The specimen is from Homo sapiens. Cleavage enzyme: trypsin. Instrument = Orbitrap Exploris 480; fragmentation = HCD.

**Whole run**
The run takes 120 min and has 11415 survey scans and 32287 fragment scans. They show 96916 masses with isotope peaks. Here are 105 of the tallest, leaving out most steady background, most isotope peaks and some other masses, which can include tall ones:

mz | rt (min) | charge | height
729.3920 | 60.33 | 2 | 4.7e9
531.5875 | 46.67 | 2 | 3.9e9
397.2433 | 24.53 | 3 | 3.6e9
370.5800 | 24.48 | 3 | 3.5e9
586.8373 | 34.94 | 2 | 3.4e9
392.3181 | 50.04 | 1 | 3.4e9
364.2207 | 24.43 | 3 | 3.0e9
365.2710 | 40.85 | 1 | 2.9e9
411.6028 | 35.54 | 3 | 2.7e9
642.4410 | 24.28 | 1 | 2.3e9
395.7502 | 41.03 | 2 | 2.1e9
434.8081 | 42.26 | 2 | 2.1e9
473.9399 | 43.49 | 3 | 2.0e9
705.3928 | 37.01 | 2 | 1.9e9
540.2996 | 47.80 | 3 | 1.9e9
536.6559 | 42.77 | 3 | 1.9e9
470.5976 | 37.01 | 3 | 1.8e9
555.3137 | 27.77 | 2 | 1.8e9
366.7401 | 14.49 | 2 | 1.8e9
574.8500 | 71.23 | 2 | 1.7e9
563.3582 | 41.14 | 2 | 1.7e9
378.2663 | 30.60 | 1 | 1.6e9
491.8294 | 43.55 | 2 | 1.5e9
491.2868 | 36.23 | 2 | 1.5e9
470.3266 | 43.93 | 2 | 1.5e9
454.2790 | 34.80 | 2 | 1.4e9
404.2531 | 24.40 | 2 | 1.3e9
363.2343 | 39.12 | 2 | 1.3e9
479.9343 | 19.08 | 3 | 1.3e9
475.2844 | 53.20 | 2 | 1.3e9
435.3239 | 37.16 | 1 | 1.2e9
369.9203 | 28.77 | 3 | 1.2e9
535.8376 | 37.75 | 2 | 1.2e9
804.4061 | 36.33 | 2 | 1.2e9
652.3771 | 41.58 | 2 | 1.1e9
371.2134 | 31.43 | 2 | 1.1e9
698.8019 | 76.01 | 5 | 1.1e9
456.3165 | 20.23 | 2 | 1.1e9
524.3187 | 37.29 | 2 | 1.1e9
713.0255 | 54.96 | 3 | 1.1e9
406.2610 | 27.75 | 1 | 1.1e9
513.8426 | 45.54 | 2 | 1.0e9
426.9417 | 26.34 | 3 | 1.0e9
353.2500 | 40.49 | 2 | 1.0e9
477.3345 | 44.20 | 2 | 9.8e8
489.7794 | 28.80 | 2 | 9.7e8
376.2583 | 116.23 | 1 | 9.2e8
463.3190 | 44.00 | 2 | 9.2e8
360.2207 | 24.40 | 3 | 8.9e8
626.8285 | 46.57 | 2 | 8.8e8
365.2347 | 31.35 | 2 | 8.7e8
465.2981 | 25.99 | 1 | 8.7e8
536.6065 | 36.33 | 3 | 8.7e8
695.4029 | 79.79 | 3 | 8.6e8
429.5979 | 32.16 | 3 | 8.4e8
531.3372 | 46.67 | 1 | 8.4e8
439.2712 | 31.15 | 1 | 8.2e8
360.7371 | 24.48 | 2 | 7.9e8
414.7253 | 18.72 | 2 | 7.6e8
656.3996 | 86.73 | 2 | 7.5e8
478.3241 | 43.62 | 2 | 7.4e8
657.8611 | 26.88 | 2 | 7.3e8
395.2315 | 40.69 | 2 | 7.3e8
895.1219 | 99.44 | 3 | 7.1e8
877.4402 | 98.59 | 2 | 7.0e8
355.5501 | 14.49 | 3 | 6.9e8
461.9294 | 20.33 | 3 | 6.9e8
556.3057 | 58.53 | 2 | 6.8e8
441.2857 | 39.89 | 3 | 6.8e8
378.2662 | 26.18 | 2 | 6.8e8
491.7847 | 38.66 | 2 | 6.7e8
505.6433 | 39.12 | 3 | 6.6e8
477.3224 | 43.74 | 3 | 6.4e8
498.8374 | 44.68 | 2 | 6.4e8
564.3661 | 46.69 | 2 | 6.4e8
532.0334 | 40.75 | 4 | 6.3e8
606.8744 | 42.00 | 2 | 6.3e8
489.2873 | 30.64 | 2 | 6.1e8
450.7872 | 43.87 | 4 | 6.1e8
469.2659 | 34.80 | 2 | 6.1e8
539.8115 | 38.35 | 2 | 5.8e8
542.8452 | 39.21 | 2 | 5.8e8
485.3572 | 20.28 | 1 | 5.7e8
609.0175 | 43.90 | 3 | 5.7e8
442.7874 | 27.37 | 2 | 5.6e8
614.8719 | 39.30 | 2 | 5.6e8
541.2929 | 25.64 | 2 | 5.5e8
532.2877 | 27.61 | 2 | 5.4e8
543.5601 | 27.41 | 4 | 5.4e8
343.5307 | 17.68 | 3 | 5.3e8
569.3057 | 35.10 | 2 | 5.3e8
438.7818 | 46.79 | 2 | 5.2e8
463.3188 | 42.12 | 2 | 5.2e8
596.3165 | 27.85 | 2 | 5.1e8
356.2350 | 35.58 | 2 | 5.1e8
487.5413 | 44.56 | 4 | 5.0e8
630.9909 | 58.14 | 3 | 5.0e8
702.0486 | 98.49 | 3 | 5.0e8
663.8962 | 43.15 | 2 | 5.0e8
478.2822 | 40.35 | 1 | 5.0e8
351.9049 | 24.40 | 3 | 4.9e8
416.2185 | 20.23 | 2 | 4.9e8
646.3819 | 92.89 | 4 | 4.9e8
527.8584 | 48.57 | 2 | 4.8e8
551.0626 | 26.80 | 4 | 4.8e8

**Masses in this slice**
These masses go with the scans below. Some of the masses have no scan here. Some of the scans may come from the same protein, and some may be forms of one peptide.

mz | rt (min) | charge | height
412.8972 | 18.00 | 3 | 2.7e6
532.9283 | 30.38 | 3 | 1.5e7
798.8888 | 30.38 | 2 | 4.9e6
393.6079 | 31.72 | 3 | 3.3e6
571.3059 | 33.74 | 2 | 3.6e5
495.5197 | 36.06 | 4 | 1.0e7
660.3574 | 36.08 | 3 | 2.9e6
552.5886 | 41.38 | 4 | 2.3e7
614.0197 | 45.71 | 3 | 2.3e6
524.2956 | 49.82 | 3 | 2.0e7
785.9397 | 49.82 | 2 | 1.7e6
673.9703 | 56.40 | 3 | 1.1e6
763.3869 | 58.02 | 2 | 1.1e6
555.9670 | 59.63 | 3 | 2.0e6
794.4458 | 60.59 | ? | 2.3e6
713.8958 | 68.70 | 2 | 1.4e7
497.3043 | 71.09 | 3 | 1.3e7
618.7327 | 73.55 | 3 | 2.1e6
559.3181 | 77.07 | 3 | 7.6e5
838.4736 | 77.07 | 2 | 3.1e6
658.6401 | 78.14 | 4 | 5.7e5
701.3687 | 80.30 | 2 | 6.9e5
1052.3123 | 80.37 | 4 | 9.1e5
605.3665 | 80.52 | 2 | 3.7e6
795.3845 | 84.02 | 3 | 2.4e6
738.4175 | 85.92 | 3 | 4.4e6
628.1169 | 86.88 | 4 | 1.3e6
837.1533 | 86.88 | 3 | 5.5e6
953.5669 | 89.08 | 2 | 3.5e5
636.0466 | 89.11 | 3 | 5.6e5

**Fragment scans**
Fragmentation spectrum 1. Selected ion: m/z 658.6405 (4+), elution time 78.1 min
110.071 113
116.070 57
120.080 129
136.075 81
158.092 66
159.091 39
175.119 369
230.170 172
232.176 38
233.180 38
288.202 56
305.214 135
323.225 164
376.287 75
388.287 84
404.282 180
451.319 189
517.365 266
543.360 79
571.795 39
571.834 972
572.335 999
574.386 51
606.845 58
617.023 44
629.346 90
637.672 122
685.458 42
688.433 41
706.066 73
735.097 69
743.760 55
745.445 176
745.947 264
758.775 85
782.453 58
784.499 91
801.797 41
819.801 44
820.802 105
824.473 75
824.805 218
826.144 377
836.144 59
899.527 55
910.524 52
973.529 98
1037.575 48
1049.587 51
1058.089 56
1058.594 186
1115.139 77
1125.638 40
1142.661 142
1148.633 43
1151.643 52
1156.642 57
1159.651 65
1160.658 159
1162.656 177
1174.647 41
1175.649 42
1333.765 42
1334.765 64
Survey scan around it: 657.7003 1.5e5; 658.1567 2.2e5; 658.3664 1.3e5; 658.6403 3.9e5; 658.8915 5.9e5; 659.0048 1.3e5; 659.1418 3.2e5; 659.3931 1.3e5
Hits:
  [TMTpro]-VLPAQEK[TMTpro]N[Deamidated]SRDQLLAAIR - 99%
Peak identities: 175.12 [y1], 288.20 [y2], 543.36 [y5], 784.50 [y7], 899.53 [y8], 1142.66 [y10], 571.83 [y10²⁺], 629.35 [y11²⁺], 1058.09 [y16²⁺], 404.28 [b1], 517.37 [b2], 685.46 [b4], 745.45 [b8²⁺], 158.09 [y1-NH3], 1125.64 [y10-NH3], 1049.59 [y16-NH3²⁺], 376.29 [a1], 973.53 [internal PAQEK[TMTpro]N[Deamidated]], 305.21 [whole tag], 572.34 [y10²⁺ isotope], 745.95 [b8²⁺ isotope]

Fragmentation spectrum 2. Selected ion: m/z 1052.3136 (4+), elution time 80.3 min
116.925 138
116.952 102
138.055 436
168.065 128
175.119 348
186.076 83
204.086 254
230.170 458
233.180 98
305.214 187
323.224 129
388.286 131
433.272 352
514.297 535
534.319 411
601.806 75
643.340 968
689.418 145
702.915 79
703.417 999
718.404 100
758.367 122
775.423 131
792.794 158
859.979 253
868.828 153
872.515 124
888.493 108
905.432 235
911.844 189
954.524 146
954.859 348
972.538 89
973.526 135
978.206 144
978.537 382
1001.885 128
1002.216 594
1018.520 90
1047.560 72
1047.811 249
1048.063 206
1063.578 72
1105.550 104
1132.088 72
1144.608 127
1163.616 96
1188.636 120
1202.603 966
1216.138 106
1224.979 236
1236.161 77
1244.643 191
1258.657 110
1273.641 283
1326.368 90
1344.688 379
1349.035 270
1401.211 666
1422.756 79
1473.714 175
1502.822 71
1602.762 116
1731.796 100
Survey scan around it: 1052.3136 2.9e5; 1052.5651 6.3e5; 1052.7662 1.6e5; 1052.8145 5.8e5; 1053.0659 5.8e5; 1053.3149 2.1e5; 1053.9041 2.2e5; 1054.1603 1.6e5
Hits:
  [TMTpro]-QTPSGPTK[TMTpro]PSEGPAK[TMTpro]VEEEAAPSIFDEPLER - 99%
Peak identities: 175.12 [y1], 514.30 [y4], 643.34 [y5], 758.37 [y6], 905.43 [y7], 1018.52 [y8], 1105.55 [y9], 1202.60 [y10], 601.81 [y10²⁺], 1273.64 [y11], 1344.69 [y12], 1473.71 [y13], 1602.76 [y14], 1731.80 [y15], 1132.09 [y17²⁺], 1216.14 [y19²⁺], 1244.64 [y20²⁺], 1401.21 [y23²⁺], 1144.61 [y26³⁺], 1163.62 [y27³⁺], 1224.98 [y29³⁺], 1258.66 [y30³⁺], 433.27 [b1], 534.32 [b2], 718.40 [b4], 775.42 [b5], 973.53 [b7], 703.42 [b8²⁺], 859.98 [b11²⁺], 888.49 [b12²⁺], 972.54 [b14²⁺], 792.79 [b15³⁺], 868.83 [b17³⁺], 911.84 [b18³⁺], 954.86 [b19³⁺], 978.54 [b20³⁺], 1502.82 [b21²⁺], 1002.22 [b21³⁺], 1063.58 [b23³⁺], 1188.64 [b26³⁺], 1047.81 [parent-H2O⁴⁺], 1048.06 [parent-NH3⁴⁺], 872.52 [internal PSGPTK[TMTpro]], 305.21 [whole tag]

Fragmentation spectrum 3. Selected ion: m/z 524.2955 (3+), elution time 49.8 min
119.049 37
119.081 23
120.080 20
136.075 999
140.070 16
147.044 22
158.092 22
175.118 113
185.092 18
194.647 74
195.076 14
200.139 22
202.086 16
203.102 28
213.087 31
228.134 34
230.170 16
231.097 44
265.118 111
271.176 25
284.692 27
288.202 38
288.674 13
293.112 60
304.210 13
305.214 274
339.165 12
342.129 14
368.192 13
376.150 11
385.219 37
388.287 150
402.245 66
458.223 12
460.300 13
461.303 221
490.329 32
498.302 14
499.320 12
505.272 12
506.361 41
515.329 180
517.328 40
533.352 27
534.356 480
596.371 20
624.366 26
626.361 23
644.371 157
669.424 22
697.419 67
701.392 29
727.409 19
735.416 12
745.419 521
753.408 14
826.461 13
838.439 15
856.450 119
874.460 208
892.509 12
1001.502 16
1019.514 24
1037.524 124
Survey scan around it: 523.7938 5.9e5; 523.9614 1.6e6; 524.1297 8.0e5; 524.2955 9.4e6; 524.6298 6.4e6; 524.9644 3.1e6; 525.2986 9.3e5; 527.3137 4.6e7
Hits:
  TK[TMTpro]YETELNLR - 99%
Peak identities: 175.12 [y1], 288.20 [y2], 402.25 [y3], 515.33 [y4], 644.37 [y5], 745.42 [y6], 874.46 [y7], 1037.52 [y8], 735.42 [y9²⁺], 534.36 [b2], 697.42 [b3], 826.46 [b4], 158.09 [y1-NH3], 271.18 [y2-NH3], 385.22 [y3-NH3], 498.30 [y4-NH3], 626.36 [y5-H2O], 727.41 [y6-H2O], 856.45 [y7-H2O], 1019.51 [y8-H2O], 517.33 [b2-NH3], 506.36 [a2], 669.42 [a3], 200.14 [internal LN-CO], 203.10 [internal ET-CO], 213.09 [internal ET-H2O], 228.13 [internal LN], 231.10 [internal ET], 265.12 [internal YE-CO], 293.11 [internal YE], 458.22 [internal TELN], 596.37 [internal K[TMTpro]Y], 136.08 [imm. Y], 305.21 [whole tag]

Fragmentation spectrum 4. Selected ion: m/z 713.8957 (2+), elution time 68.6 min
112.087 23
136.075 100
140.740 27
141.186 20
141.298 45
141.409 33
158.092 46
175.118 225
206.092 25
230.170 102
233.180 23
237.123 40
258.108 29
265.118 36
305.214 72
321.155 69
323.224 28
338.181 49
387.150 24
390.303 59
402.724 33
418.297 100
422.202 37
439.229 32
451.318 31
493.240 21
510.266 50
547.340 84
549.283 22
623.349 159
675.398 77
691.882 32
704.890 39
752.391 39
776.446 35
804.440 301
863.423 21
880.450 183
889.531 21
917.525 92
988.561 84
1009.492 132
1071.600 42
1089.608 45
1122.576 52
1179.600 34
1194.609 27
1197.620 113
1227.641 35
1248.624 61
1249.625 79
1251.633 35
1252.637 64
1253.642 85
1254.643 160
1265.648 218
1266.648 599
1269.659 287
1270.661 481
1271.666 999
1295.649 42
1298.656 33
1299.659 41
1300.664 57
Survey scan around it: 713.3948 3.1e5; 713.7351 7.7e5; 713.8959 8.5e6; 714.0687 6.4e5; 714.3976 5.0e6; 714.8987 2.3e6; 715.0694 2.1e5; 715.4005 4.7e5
Hits:
  [TMTpro]-LEQEIATYR - 99%
Peak identities: 175.12 [y1], 338.18 [y2], 439.23 [y3], 510.27 [y4], 623.35 [y5], 752.39 [y6], 880.45 [y7], 1009.49 [y8], 418.30 [b1], 547.34 [b2], 675.40 [b3], 804.44 [b4], 917.53 [b5], 988.56 [b6], 1089.61 [b7], 158.09 [y1-NH3], 321.16 [y2-NH3], 422.20 [y3-NH3], 493.24 [y4-NH3], 863.42 [y7-NH3], 1071.60 [b7-H2O], 390.30 [a1], 776.45 [a4], 889.53 [a5], 704.89 [parent-H2O²⁺], 387.15 [internal EQE], 112.09 [imm. R-NH3], 136.08 [imm. Y], 305.21 [whole tag]

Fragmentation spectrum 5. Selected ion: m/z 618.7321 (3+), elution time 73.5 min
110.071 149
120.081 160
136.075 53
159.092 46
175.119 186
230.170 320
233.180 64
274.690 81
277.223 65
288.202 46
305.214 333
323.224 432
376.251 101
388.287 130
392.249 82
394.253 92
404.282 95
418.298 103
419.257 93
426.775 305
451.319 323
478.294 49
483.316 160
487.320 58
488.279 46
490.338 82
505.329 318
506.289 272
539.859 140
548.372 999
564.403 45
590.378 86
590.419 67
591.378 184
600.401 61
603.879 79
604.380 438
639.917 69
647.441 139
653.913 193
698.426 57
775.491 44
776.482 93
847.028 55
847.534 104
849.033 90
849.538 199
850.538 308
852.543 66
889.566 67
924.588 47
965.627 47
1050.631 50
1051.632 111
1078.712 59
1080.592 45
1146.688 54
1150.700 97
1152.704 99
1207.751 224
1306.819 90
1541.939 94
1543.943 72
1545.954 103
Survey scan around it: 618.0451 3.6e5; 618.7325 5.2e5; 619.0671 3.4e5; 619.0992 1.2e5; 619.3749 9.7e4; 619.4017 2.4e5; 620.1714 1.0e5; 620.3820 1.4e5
Hits:
  [TMTpro]-K[TMTpro]DLLEVPK[TMTpro] - 99%
Peak identities: 451.32 [y1], 548.37 [y2], 274.69 [y2²⁺], 647.44 [y3], 776.48 [y4], 889.57 [y5], 852.54 [b2], 426.78 [b2²⁺], 965.63 [b3], 483.32 [b3²⁺], 1078.71 [b4], 539.86 [b4²⁺], 1207.75 [b5], 604.38 [b5²⁺], 1306.82 [b6], 653.91 [b6²⁺], 305.21 [whole tag]

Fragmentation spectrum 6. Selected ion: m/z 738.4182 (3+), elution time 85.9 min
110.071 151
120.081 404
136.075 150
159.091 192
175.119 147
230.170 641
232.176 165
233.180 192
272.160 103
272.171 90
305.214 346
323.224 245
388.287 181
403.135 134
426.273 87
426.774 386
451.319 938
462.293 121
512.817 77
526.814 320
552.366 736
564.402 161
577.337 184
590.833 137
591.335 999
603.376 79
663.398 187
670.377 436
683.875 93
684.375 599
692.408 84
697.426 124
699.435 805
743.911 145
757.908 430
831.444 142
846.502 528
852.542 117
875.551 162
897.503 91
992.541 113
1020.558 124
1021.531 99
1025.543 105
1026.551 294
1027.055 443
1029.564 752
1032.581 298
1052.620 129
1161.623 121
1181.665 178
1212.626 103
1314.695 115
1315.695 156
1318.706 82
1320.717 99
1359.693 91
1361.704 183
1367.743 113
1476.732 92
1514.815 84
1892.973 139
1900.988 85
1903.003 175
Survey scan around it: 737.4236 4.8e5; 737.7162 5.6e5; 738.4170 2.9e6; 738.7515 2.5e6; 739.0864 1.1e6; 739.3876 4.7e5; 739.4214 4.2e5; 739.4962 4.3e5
Hits:
  [TMTpro]-K[TMTpro]DAEEWFFTK[TMTpro] - 99%
Peak identities: 451.32 [y1], 552.37 [y2], 699.44 [y3], 846.50 [y4], 1032.58 [y5], 1161.62 [y6], 1361.70 [y8], 1476.73 [y9], 852.54 [b2], 426.77 [b2²⁺], 462.29 [b3²⁺], 1052.62 [b4], 526.81 [b4²⁺], 1181.67 [b5], 591.34 [b5²⁺], 1367.74 [b6], 684.38 [b6²⁺], 1514.82 [b7], 757.91 [b7²⁺], 831.44 [b8²⁺], 120.08 [imm. F], 159.09 [imm. W], 305.21 [whole tag]

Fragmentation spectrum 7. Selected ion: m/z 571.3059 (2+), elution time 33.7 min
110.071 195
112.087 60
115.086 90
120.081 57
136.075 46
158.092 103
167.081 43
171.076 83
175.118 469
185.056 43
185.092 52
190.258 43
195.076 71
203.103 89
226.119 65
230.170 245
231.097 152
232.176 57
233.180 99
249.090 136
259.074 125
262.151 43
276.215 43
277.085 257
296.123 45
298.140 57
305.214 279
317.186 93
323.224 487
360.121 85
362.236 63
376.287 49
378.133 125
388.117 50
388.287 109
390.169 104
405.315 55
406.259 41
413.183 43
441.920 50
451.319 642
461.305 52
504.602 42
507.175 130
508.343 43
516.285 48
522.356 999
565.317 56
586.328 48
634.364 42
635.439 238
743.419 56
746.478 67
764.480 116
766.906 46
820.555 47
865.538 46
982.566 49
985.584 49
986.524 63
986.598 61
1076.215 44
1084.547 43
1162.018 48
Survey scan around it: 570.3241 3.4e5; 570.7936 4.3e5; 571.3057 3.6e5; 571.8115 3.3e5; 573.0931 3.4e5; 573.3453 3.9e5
Hits:
  TEM[Oxidation]EIAK[TMTpro] - 99%
Peak identities: 451.32 [y1], 522.36 [y2], 635.44 [y3], 764.48 [y4], 231.10 [b2], 378.13 [b3], 507.18 [b4], 746.48 [y4-H2O], 360.12 [b3-H2O], 203.10 [a2], 390.17 [internal M[Oxidation]EI], 305.21 [whole tag]

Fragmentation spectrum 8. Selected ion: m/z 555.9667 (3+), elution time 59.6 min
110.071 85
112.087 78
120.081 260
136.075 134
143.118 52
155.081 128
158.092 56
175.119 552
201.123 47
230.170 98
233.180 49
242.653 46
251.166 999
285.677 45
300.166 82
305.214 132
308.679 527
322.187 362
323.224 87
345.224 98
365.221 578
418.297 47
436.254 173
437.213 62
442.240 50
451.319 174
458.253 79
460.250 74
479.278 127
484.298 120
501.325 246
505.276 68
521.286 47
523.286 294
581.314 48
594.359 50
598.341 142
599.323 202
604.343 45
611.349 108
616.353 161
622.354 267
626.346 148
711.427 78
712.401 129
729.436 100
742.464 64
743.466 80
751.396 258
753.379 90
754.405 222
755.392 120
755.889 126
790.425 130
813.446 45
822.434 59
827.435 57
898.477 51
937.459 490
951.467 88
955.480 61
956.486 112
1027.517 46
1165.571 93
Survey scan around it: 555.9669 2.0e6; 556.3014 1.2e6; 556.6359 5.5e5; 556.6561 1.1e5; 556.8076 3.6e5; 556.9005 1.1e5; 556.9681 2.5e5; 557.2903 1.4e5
Hits:
  [TMTpro]-MSVEADIN[Deamidated]GLRR - 99%
Peak identities: 175.12 [y1], 501.33 [y4], 251.17 [y4²⁺], 616.35 [y5], 308.68 [y5²⁺], 729.44 [y6], 365.22 [y6²⁺], 458.25 [y8²⁺], 436.25 [b1], 523.29 [b2], 622.35 [b3], 751.40 [b4], 822.43 [b5], 937.46 [b6], 1165.57 [b8], 158.09 [y1-NH3], 484.30 [y4-NH3], 242.65 [y4-NH3²⁺], 599.32 [y5-NH3], 300.17 [y5-NH3²⁺], 827.44 [y7-NH3], 898.48 [y8-NH3], 1027.52 [y9-NH3], 505.28 [b2-H2O], 604.34 [b3-H2O], 594.36 [a3], 442.24 [internal N[Deamidated]GLR], 112.09 [imm. R-NH3], 305.21 [whole tag]

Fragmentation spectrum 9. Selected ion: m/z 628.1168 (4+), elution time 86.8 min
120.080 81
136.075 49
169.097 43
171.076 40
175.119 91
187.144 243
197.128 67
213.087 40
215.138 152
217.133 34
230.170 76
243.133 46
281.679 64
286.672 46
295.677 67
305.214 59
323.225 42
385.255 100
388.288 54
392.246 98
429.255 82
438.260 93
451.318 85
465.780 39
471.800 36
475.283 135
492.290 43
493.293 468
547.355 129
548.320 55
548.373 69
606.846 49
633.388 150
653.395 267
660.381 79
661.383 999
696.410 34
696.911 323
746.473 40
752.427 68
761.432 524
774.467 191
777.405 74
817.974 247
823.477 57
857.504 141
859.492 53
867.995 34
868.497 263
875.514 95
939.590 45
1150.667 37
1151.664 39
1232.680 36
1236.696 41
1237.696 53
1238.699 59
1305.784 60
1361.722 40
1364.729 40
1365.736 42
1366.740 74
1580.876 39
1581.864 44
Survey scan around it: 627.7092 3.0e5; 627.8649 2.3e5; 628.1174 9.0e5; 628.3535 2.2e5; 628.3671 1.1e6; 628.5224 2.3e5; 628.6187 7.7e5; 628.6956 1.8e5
Hits:
  [TMTpro]-STPAITLESPDIK[TMTpro]YPLR - 99%
Peak identities: 175.12 [y1], 385.26 [y3], 548.32 [y4], 547.36 [y6²⁺], 1305.78 [y8], 653.40 [y8²⁺], 696.91 [y9²⁺], 761.43 [y10²⁺], 817.97 [y11²⁺], 868.50 [y12²⁺], 392.25 [b1], 493.29 [b2], 661.38 [b4], 774.47 [b5], 875.51 [b6], 752.43 [y10-H2O²⁺], 859.49 [y12-H2O²⁺], 475.28 [b2-H2O], 857.50 [b6-H2O], 633.39 [a4], 746.47 [a5], 169.10 [internal PA], 187.14 [internal IT-CO], 197.13 [internal IT-H2O], 213.09 [internal PD], 215.14 [internal IT], 243.13 [internal LE], 136.08 [imm. Y], 305.21 [whole tag]

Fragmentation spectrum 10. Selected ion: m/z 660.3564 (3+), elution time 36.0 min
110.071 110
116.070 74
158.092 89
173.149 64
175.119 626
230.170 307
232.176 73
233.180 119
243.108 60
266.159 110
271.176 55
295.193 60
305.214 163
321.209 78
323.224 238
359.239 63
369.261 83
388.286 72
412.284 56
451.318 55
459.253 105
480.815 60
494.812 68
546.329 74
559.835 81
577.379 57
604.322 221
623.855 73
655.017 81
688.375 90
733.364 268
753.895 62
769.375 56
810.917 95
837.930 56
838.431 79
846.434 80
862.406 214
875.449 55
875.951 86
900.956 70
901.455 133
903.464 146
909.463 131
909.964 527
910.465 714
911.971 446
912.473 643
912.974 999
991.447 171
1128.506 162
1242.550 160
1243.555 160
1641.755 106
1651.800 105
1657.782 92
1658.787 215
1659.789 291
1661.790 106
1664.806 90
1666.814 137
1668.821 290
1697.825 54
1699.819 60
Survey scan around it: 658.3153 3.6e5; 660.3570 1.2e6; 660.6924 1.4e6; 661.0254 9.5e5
Hits:
  [TMTpro]-K[TMTpro]NHEEEMNALR - 99%
Peak identities: 175.12 [y1], 359.24 [y3], 604.32 [y5], 733.36 [y6], 862.41 [y7], 991.45 [y8], 1128.51 [y9], 1242.55 [y10], 369.26 [b1²⁺], 494.81 [b3²⁺], 623.86 [b5²⁺], 688.38 [b6²⁺], 753.90 [b7²⁺], 810.92 [b8²⁺], 846.43 [b9²⁺], 158.09 [y1-NH3], 271.18 [y2-NH3], 110.07 [imm. H], 305.21 [whole tag], 1243.56 [y10 isotope]

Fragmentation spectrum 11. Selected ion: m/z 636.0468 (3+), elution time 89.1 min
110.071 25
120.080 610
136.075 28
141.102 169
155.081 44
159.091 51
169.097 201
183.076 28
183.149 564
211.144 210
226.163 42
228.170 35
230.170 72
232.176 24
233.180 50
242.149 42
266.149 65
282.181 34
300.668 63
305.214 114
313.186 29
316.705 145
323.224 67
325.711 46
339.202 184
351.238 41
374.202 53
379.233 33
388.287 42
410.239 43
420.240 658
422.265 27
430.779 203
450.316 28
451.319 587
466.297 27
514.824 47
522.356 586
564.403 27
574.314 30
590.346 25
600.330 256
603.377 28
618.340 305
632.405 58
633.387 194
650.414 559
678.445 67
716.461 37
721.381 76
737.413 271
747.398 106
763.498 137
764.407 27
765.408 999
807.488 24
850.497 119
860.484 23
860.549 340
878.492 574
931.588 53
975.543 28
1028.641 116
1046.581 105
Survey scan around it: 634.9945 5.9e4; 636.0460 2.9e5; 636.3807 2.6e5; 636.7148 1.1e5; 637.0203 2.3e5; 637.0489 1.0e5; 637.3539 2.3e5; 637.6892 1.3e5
Hits:
  [TMTpro]-DPTFIPAPIQAK[TMTpro] - 99%
Peak identities: 451.32 [y1], 226.16 [y1²⁺], 522.36 [y2], 650.41 [y3], 325.71 [y3²⁺], 763.50 [y4], 860.55 [y5], 430.78 [y5²⁺], 931.59 [y6], 466.30 [y6²⁺], 1028.64 [y7], 514.82 [y7²⁺], 420.24 [b1], 618.34 [b3], 765.41 [b4], 878.49 [b5], 975.54 [b6], 1046.58 [b7], 632.41 [y3-H2O], 633.39 [y3-NH3], 422.27 [y5-NH3²⁺], 600.33 [b3-H2O], 747.40 [b4-H2O], 860.48 [b5-H2O], 590.35 [a3], 737.41 [a4], 850.50 [a5], 141.10 [internal PA-CO], 169.10 [internal PA], 183.15 [internal IP-CO], 211.14 [internal IP], 242.15 [internal IQ], 266.15 [internal PAP], 282.18 [internal IPA], 313.19 [internal IQA], 339.20 [internal PIQ], 379.23 [internal IPAP], 410.24 [internal APIQ], 120.08 [imm. F], 305.21 [whole tag]

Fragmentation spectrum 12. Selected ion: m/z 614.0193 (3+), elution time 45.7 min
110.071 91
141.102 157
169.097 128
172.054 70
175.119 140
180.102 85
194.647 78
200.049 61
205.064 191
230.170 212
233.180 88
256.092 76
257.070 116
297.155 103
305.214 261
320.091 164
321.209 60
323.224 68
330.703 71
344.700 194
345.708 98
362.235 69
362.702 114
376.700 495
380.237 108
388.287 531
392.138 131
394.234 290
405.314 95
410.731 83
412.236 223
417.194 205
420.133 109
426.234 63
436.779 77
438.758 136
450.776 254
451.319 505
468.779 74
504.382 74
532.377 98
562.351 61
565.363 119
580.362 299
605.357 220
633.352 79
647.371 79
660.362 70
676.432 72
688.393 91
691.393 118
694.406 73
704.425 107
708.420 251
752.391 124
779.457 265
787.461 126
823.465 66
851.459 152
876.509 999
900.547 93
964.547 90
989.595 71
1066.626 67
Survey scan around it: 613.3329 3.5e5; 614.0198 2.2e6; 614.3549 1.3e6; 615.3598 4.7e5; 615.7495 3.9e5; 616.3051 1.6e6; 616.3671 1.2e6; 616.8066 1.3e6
Hits:
  M[Oxidation]GDK[TMTpro]VLPAQEK[TMTpro] - 99%
Peak identities: 451.32 [y1], 580.36 [y2], 708.42 [y3], 779.46 [y4], 876.51 [y5], 438.76 [y5²⁺], 989.60 [y6], 205.06 [b2], 320.09 [b3], 752.39 [b4], 376.70 [b4²⁺], 851.46 [b5], 426.23 [b5²⁺], 964.55 [b6], 562.35 [y2-H2O], 691.39 [y3-NH3], 345.71 [y3-H2O²⁺], 256.09 [b3-CH4SO], 688.39 [b4-CH4SO], 787.46 [b5-CH4SO], 900.55 [b6-CH4SO], 823.47 [a5], 141.10 [internal PA-CO], 169.10 [internal PA], 297.16 [internal PAQ], 504.38 [internal K[TMTpro]V-CO], 532.38 [internal K[TMTpro]V], 605.36 [internal GDK[TMTpro]], 704.43 [internal GDK[TMTpro]V], 305.21 [whole tag]

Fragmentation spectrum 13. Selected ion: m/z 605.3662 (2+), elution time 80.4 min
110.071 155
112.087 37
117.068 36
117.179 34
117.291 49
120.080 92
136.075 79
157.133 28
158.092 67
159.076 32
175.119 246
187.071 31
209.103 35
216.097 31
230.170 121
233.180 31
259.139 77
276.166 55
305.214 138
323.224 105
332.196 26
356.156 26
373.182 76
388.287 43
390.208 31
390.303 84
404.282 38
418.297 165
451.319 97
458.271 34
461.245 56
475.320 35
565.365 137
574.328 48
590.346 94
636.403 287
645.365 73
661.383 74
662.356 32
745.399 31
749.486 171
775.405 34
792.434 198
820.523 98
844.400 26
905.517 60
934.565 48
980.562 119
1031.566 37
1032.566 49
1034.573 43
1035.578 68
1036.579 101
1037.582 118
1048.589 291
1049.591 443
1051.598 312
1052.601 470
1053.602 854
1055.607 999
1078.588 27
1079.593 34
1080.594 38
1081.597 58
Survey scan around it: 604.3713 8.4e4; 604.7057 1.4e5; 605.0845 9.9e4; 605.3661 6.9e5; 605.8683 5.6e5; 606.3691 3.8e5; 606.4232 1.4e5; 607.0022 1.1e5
Hits:
  [TMTpro]-LFALANTR - 99%
Peak identities: 175.12 [y1], 276.17 [y2], 390.21 [y3], 461.25 [y4], 574.33 [y5], 645.37 [y6], 792.43 [y7], 418.30 [b1], 565.37 [b2], 636.40 [b3], 749.49 [b4], 820.52 [b5], 934.57 [b6], 158.09 [y1-NH3], 259.14 [y2-NH3], 373.18 [y3-NH3], 775.41 [y7-NH3], 390.30 [a1], 332.20 [internal FAL], 112.09 [imm. R-NH3], 120.08 [imm. F], 305.21 [whole tag]

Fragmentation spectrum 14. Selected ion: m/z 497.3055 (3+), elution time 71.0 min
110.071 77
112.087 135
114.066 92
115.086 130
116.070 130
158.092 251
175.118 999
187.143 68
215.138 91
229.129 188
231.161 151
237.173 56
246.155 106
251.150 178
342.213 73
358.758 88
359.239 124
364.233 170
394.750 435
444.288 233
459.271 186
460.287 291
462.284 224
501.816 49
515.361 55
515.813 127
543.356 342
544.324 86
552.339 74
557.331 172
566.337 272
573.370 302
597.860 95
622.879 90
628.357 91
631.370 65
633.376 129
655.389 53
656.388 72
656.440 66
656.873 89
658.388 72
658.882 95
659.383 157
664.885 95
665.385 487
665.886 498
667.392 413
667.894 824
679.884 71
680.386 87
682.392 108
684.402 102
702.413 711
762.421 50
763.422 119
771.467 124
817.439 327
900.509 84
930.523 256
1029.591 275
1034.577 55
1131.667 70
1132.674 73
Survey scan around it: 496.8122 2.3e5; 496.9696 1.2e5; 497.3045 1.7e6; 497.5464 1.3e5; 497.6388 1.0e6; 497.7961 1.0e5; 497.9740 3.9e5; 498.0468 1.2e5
Hits:
  [TMTpro]-RVLDELTLAR - 99%
Peak identities: 175.12 [y1], 246.16 [y2], 359.24 [y3], 460.29 [y4], 573.37 [y5], 702.41 [y6], 817.44 [y7], 930.52 [y8], 1029.59 [y9], 231.16 [b1²⁺], 394.75 [b4²⁺], 459.27 [b5²⁺], 515.81 [b6²⁺], 1131.67 [b7], 566.34 [b7²⁺], 622.88 [b8²⁺], 158.09 [y1-NH3], 229.13 [y2-NH3], 342.21 [y3-NH3], 684.40 [y6-H2O], 543.36 [b2-NH3], 656.44 [b3-NH3], 771.47 [b4-NH3], 900.51 [b5-NH3], 557.33 [b7-H2O²⁺], 187.14 [internal LT-CO], 215.14 [internal LT], 112.09 [imm. R-NH3], 1132.67 [b7 isotope]

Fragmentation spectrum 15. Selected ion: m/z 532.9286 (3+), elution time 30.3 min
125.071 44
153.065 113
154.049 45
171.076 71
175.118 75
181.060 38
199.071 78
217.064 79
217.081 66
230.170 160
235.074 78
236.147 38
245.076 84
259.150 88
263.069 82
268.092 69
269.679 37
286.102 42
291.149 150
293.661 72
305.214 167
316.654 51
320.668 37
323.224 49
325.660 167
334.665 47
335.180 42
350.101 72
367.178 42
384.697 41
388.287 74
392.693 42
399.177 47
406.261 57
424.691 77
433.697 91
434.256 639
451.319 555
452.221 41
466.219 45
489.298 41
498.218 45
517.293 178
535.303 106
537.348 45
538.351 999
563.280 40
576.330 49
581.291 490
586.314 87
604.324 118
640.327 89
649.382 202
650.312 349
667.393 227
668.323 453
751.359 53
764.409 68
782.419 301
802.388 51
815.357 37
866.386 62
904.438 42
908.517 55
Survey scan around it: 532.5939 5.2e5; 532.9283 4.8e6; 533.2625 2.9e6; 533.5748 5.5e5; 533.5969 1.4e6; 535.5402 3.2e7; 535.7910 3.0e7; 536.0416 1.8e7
Hits:
  [TMTpro]-EM[Oxidation]SM[Oxidation]DESK[TMTpro] - 99%
Peak identities: 451.32 [y1], 538.35 [y2], 269.68 [y2²⁺], 667.39 [y3], 782.42 [y4], 434.26 [b1], 581.29 [b2], 668.32 [b3], 815.36 [b4], 649.38 [y3-H2O], 764.41 [y4-H2O], 517.29 [b2-CH4SO], 563.28 [b2-H2O], 604.32 [b3-CH4SO], 650.31 [b3-H2O], 751.36 [b4-CH4SO], 866.39 [b5-CH4SO], 406.26 [a1], 640.33 [a3], 199.07 [internal ES-H2O], 217.06 [internal M[Oxidation]S-H2O], 217.08 [internal ES], 235.07 [internal M[Oxidation]S], 245.08 [internal DE], 263.07 [internal M[Oxidation]D], 350.10 [internal SM[Oxidation]D], 305.21 [whole tag]

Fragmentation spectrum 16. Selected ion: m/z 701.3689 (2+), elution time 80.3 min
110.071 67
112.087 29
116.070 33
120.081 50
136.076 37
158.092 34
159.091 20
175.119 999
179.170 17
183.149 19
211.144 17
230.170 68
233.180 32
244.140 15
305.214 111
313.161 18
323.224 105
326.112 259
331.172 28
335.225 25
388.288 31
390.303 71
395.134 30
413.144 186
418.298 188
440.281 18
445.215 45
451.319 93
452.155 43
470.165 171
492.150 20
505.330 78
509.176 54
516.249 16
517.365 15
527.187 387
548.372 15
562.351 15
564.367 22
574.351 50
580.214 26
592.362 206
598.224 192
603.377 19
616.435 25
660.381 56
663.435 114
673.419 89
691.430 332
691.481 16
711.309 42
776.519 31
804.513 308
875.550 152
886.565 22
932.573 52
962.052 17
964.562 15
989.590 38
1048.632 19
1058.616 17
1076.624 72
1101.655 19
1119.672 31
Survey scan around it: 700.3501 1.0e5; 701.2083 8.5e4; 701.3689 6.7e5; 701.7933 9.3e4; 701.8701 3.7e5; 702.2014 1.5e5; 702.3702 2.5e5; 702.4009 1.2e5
Hits:
  [TMTpro]-ISSVLAGGSC[Trioxidation]R - 90%
Peak identities: 175.12 [y1], 326.11 [y2], 413.14 [y3], 470.17 [y4], 527.19 [y5], 598.22 [y6], 711.31 [y7], 418.30 [b1], 505.33 [b2], 592.36 [b3], 691.43 [b4], 804.51 [b5], 875.55 [b6], 932.57 [b7], 989.59 [b8], 1076.62 [b9], 158.09 [y1-NH3], 395.13 [y3-H2O], 452.16 [y4-H2O], 509.18 [y5-H2O], 580.21 [y6-H2O], 574.35 [b3-H2O], 673.42 [b4-H2O], 1058.62 [b9-H2O], 390.30 [a1], 564.37 [a3], 663.44 [a4], 776.52 [a5], 1048.63 [a9], 112.09 [imm. R-NH3], 305.21 [whole tag]

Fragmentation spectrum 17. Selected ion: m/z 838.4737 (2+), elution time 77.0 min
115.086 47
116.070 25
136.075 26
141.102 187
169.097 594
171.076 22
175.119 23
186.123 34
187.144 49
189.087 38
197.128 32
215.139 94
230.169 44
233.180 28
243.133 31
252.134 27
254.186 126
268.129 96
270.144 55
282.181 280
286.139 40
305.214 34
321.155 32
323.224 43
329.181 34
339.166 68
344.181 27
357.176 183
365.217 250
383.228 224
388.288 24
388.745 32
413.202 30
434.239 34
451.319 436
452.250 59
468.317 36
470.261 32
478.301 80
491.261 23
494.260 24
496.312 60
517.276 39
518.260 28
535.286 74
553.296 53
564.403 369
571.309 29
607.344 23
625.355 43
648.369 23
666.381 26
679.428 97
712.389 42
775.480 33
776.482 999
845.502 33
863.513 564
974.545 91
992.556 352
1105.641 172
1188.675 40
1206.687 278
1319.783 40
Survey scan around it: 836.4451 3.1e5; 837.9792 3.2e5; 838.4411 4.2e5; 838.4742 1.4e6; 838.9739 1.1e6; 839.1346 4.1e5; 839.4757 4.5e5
Hits:
  STPAITLESPDIK[TMTpro] - 99%
Peak identities: 451.32 [y1], 564.40 [y2], 679.43 [y3], 776.48 [y4], 863.51 [y5], 992.56 [y6], 1105.64 [y7], 1206.69 [y8], 1319.78 [y9], 189.09 [b2], 286.14 [b3], 357.18 [b4], 470.26 [b5], 571.31 [b6], 845.50 [y5-H2O], 974.55 [y6-H2O], 1188.68 [y8-H2O], 171.08 [b2-H2O], 268.13 [b3-H2O], 339.17 [b4-H2O], 452.25 [b5-H2O], 553.30 [b6-H2O], 666.38 [b7-H2O], 329.18 [a4], 141.10 [internal PA-CO], 169.10 [internal PA], 187.14 [internal IT-CO], 197.13 [internal IT-H2O], 215.14 [internal IT], 243.13 [internal LE], 252.13 [internal TPA-H2O], 270.14 [internal TPA], 282.18 [internal PAI], 344.18 [internal TLE], 383.23 [internal TPAI], 413.20 [internal SPDI], 496.31 [internal PAITL], 625.36 [internal PAITLE], 305.21 [whole tag]

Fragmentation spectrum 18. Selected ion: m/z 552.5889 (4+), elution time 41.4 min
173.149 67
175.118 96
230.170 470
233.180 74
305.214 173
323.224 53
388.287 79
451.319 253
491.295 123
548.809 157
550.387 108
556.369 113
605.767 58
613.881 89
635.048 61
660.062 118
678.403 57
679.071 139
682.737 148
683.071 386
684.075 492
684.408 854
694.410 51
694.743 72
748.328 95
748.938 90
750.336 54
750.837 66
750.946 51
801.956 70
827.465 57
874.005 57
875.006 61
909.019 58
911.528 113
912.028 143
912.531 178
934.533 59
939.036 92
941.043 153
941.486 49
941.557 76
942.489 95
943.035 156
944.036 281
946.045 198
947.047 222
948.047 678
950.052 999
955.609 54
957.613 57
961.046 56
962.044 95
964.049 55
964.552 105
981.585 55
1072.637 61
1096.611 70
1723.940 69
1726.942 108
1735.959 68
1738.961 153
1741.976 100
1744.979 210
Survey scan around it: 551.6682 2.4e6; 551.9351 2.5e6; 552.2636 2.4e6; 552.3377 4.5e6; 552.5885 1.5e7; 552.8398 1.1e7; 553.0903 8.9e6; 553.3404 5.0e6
Hits:
  [TMTpro]-K[TMTpro]EDDEK[TMTpro]VK[TMTpro] - 90%
Peak identities: 451.32 [y1], 550.39 [y2], 556.37 [y4²⁺], 613.88 [y5²⁺], 981.59 [b3], 491.30 [b3²⁺], 1096.61 [b4], 548.81 [b4²⁺], 964.55 [b3-NH3], 305.21 [whole tag]

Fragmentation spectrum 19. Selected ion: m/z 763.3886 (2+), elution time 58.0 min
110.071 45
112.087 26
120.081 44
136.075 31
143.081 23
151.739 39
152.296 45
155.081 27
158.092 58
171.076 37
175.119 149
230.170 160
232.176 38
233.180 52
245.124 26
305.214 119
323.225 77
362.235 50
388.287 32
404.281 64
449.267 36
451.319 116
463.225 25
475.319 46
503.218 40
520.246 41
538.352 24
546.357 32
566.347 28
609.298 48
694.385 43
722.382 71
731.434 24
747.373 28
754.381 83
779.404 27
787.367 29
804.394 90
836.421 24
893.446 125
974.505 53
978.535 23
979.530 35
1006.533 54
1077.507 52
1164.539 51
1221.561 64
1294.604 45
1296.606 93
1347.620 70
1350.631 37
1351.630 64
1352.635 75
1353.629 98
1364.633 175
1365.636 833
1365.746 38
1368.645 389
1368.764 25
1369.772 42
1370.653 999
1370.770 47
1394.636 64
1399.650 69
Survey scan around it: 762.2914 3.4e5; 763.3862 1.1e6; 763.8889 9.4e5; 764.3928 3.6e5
Hits:
  [TMTpro]-GSCGIGGGIGGGSSR - 99%
Peak identities: 175.12 [y1], 463.23 [y5], 520.25 [y6], 747.37 [y9], 804.39 [y10], 974.51 [y12], 1077.51 [y13], 1164.54 [y14], 362.24 [b1], 449.27 [b2], 609.30 [b4], 722.38 [b5], 779.40 [b6], 836.42 [b7], 893.45 [b8], 1006.53 [b9], 158.09 [y1-NH3], 245.12 [y2-NH3], 503.22 [y6-NH3], 787.37 [y10-NH3], 694.39 [a5], 978.54 [a9], 754.38 [parent-H2O²⁺], 112.09 [imm. R-NH3], 305.21 [whole tag]

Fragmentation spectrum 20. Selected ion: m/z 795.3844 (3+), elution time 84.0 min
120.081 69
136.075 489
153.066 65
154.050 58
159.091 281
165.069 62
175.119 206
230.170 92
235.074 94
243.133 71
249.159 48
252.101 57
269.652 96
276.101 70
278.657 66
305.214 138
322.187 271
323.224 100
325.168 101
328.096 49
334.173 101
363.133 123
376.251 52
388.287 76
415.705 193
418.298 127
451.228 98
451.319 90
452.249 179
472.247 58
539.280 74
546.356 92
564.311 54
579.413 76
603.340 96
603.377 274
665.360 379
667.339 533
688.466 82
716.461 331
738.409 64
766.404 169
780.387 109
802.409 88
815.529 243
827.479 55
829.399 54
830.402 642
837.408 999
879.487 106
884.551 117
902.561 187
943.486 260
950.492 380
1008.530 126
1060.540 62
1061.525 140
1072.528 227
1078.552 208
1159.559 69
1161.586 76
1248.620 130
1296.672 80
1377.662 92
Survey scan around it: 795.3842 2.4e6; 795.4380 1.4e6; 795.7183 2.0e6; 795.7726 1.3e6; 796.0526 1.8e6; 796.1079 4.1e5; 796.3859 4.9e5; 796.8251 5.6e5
Hits:
  [TMTpro]-M[Oxidation]SQYLESM[Oxidation]QIGDTIEFR - 99%
Peak identities: 175.12 [y1], 322.19 [y2], 451.23 [y3], 564.31 [y4], 665.36 [y5], 780.39 [y6], 837.41 [y7], 950.49 [y8], 1078.55 [y9], 452.25 [b1], 539.28 [b2], 667.34 [b3], 830.40 [b4], 943.49 [b5], 1072.53 [b6], 1159.56 [b7], 1060.54 [y9-H2O], 1061.53 [y9-NH3], 1161.59 [y10-CH4SO], 1248.62 [y11-CH4SO], 1377.66 [y12-CH4SO], 603.34 [b3-CH4SO], 766.40 [b4-CH4SO], 879.49 [b5-CH4SO], 1008.53 [b6-CH4SO], 802.41 [a4], 235.07 [internal SM[Oxidation]], 243.13 [internal LE], 276.10 [internal M[Oxidation]Q], 363.13 [internal SM[Oxidation]Q], 120.08 [imm. F], 136.08 [imm. Y], 305.21 [whole tag]

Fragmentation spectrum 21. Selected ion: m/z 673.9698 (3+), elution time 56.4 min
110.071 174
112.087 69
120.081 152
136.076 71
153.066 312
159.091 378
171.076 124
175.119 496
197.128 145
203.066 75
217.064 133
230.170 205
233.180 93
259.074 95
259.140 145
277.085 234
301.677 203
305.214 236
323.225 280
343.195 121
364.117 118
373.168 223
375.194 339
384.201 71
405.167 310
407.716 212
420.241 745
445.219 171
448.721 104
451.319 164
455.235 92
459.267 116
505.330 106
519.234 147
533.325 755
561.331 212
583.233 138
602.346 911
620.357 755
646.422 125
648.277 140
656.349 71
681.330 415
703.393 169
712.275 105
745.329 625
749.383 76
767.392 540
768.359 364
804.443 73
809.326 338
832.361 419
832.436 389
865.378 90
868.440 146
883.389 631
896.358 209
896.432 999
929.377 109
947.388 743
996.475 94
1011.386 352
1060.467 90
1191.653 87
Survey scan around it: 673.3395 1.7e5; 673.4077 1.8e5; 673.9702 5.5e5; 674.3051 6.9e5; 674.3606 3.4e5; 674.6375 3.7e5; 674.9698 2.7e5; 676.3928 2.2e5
Hits:
  [TMTpro]-DISM[Oxidation]EIDSPENMM[Dioxidation]R - 45%
  [TMTpro]-DISM[Oxidation]EIDSPENM[Dioxidation]MR - 45%
Peak identities (best match): 175.12 [y1], 583.23 [y4], 712.28 [y5], 809.33 [y6], 405.17 [y6²⁺], 896.36 [y7], 1011.39 [y8], 420.24 [b1], 533.33 [b2], 620.36 [b3], 767.39 [b4], 896.43 [b5], 602.35 [b3-H2O], 703.39 [b4-CH4SO], 749.38 [b4-H2O], 832.44 [b5-CH4SO], 505.33 [a2], 868.44 [a5], 203.07 [internal DS], 259.07 [internal M[Oxidation]E-H2O], 277.09 [internal M[Oxidation]E], 364.12 [internal SM[Oxidation]E], 112.09 [imm. R-NH3], 305.21 [whole tag]

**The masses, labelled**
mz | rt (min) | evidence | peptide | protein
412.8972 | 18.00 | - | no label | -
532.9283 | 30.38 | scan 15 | [TMTpro]-EM[Oxidation]SM[Oxidation]DESK[TMTpro] | LMOD1
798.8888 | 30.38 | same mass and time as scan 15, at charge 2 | [TMTpro]-EM[Oxidation]SM[Oxidation]DESK[TMTpro] | LMOD1
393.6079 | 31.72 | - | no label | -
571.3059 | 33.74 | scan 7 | TEM[Oxidation]EIAK[TMTpro] | LMOD1
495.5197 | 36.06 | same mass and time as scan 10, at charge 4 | [TMTpro]-K[TMTpro]NHEEEMNALR | KRT14 (or a close relative), a contaminant
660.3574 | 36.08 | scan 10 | [TMTpro]-K[TMTpro]NHEEEMNALR | KRT14 (or a close relative), a contaminant
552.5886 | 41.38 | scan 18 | [TMTpro]-K[TMTpro]EDDEK[TMTpro]VK[TMTpro] | LMOD1
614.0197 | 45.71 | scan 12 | M[Oxidation]GDK[TMTpro]VLPAQEK[TMTpro] | LMOD1
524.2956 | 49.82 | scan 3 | TK[TMTpro]YETELNLR | KRT14 (or a close relative), a contaminant
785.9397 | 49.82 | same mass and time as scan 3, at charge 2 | TK[TMTpro]YETELNLR | KRT14 (or a close relative), a contaminant
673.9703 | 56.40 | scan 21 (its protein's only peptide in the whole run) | [TMTpro]-DISM[Oxidation]EIDSPENMM[Dioxidation]R (site uncertain) | CCDC6 (rests on one peptide)
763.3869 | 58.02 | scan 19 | [TMTpro]-GSCGIGGGIGGGSSR | KRT14 (or a close relative), a contaminant
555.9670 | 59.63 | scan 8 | [TMTpro]-MSVEADIN[Deamidated]GLRR | KRT14 (or a close relative), a contaminant
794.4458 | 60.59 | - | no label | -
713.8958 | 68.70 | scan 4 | [TMTpro]-LEQEIATYR | KRT14 (or a close relative), a contaminant
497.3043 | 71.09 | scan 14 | [TMTpro]-RVLDELTLAR | KRT14 (or a close relative), a contaminant
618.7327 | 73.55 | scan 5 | [TMTpro]-K[TMTpro]DLLEVPK[TMTpro] | LMOD1
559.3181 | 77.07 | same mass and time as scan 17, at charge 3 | STPAITLESPDIK[TMTpro] | CYB5R3
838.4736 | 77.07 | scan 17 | STPAITLESPDIK[TMTpro] | CYB5R3
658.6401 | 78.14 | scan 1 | [TMTpro]-VLPAQEK[TMTpro]N[Deamidated]SRDQLLAAIR | LMOD1
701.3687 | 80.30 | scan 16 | [TMTpro]-ISSVLAGGSC[Trioxidation]R | KRT14 (or a close relative), a contaminant
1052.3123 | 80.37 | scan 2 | [TMTpro]-QTPSGPTK[TMTpro]PSEGPAK[TMTpro]VEEEAAPSIFDEPLER | LMOD1
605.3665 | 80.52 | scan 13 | [TMTpro]-LFALANTR | LMOD1
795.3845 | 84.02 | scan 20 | [TMTpro]-M[Oxidation]SQYLESM[Oxidation]QIGDTIEFR | CYB5R3
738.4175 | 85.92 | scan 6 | [TMTpro]-K[TMTpro]DAEEWFFTK[TMTpro] | KRT14 (or a close relative), a contaminant
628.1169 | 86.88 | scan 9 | [TMTpro]-STPAITLESPDIK[TMTpro]YPLR | CYB5R3
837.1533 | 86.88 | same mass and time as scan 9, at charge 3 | [TMTpro]-STPAITLESPDIK[TMTpro]YPLR | CYB5R3
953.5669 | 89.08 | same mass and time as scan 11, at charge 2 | [TMTpro]-DPTFIPAPIQAK[TMTpro] | AGT
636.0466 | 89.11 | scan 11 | [TMTpro]-DPTFIPAPIQAK[TMTpro] | AGT

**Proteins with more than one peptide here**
- Scans 1, 2, 5, 7, 12, 13, 15 and 18: 8 peptides of Leiomodin-1 (LMOD1, P29536). These scans cover residues 83-90, 217-224, 294-324, 363-370, 433-439, 493-500 and 562-583 of its 600 residues.
- Scans 3, 4, 6, 8, 10, 14, 16 and 19: 8 peptides of Keratin, type I cytoskeletal 14 (KRT14, P02533), a common contaminant. These scans cover residues 16-41, 202-232, 251-261, 300-309 and 408-416 of its 472 residues. 6 of the peptides could also come from a close relative.
- Scans 9, 17 and 20: 3 peptides of NADH-cytochrome b5 reductase 3 (CYB5R3, P00387). These scans cover residues 30-46 and 127-143 of its 301 residues.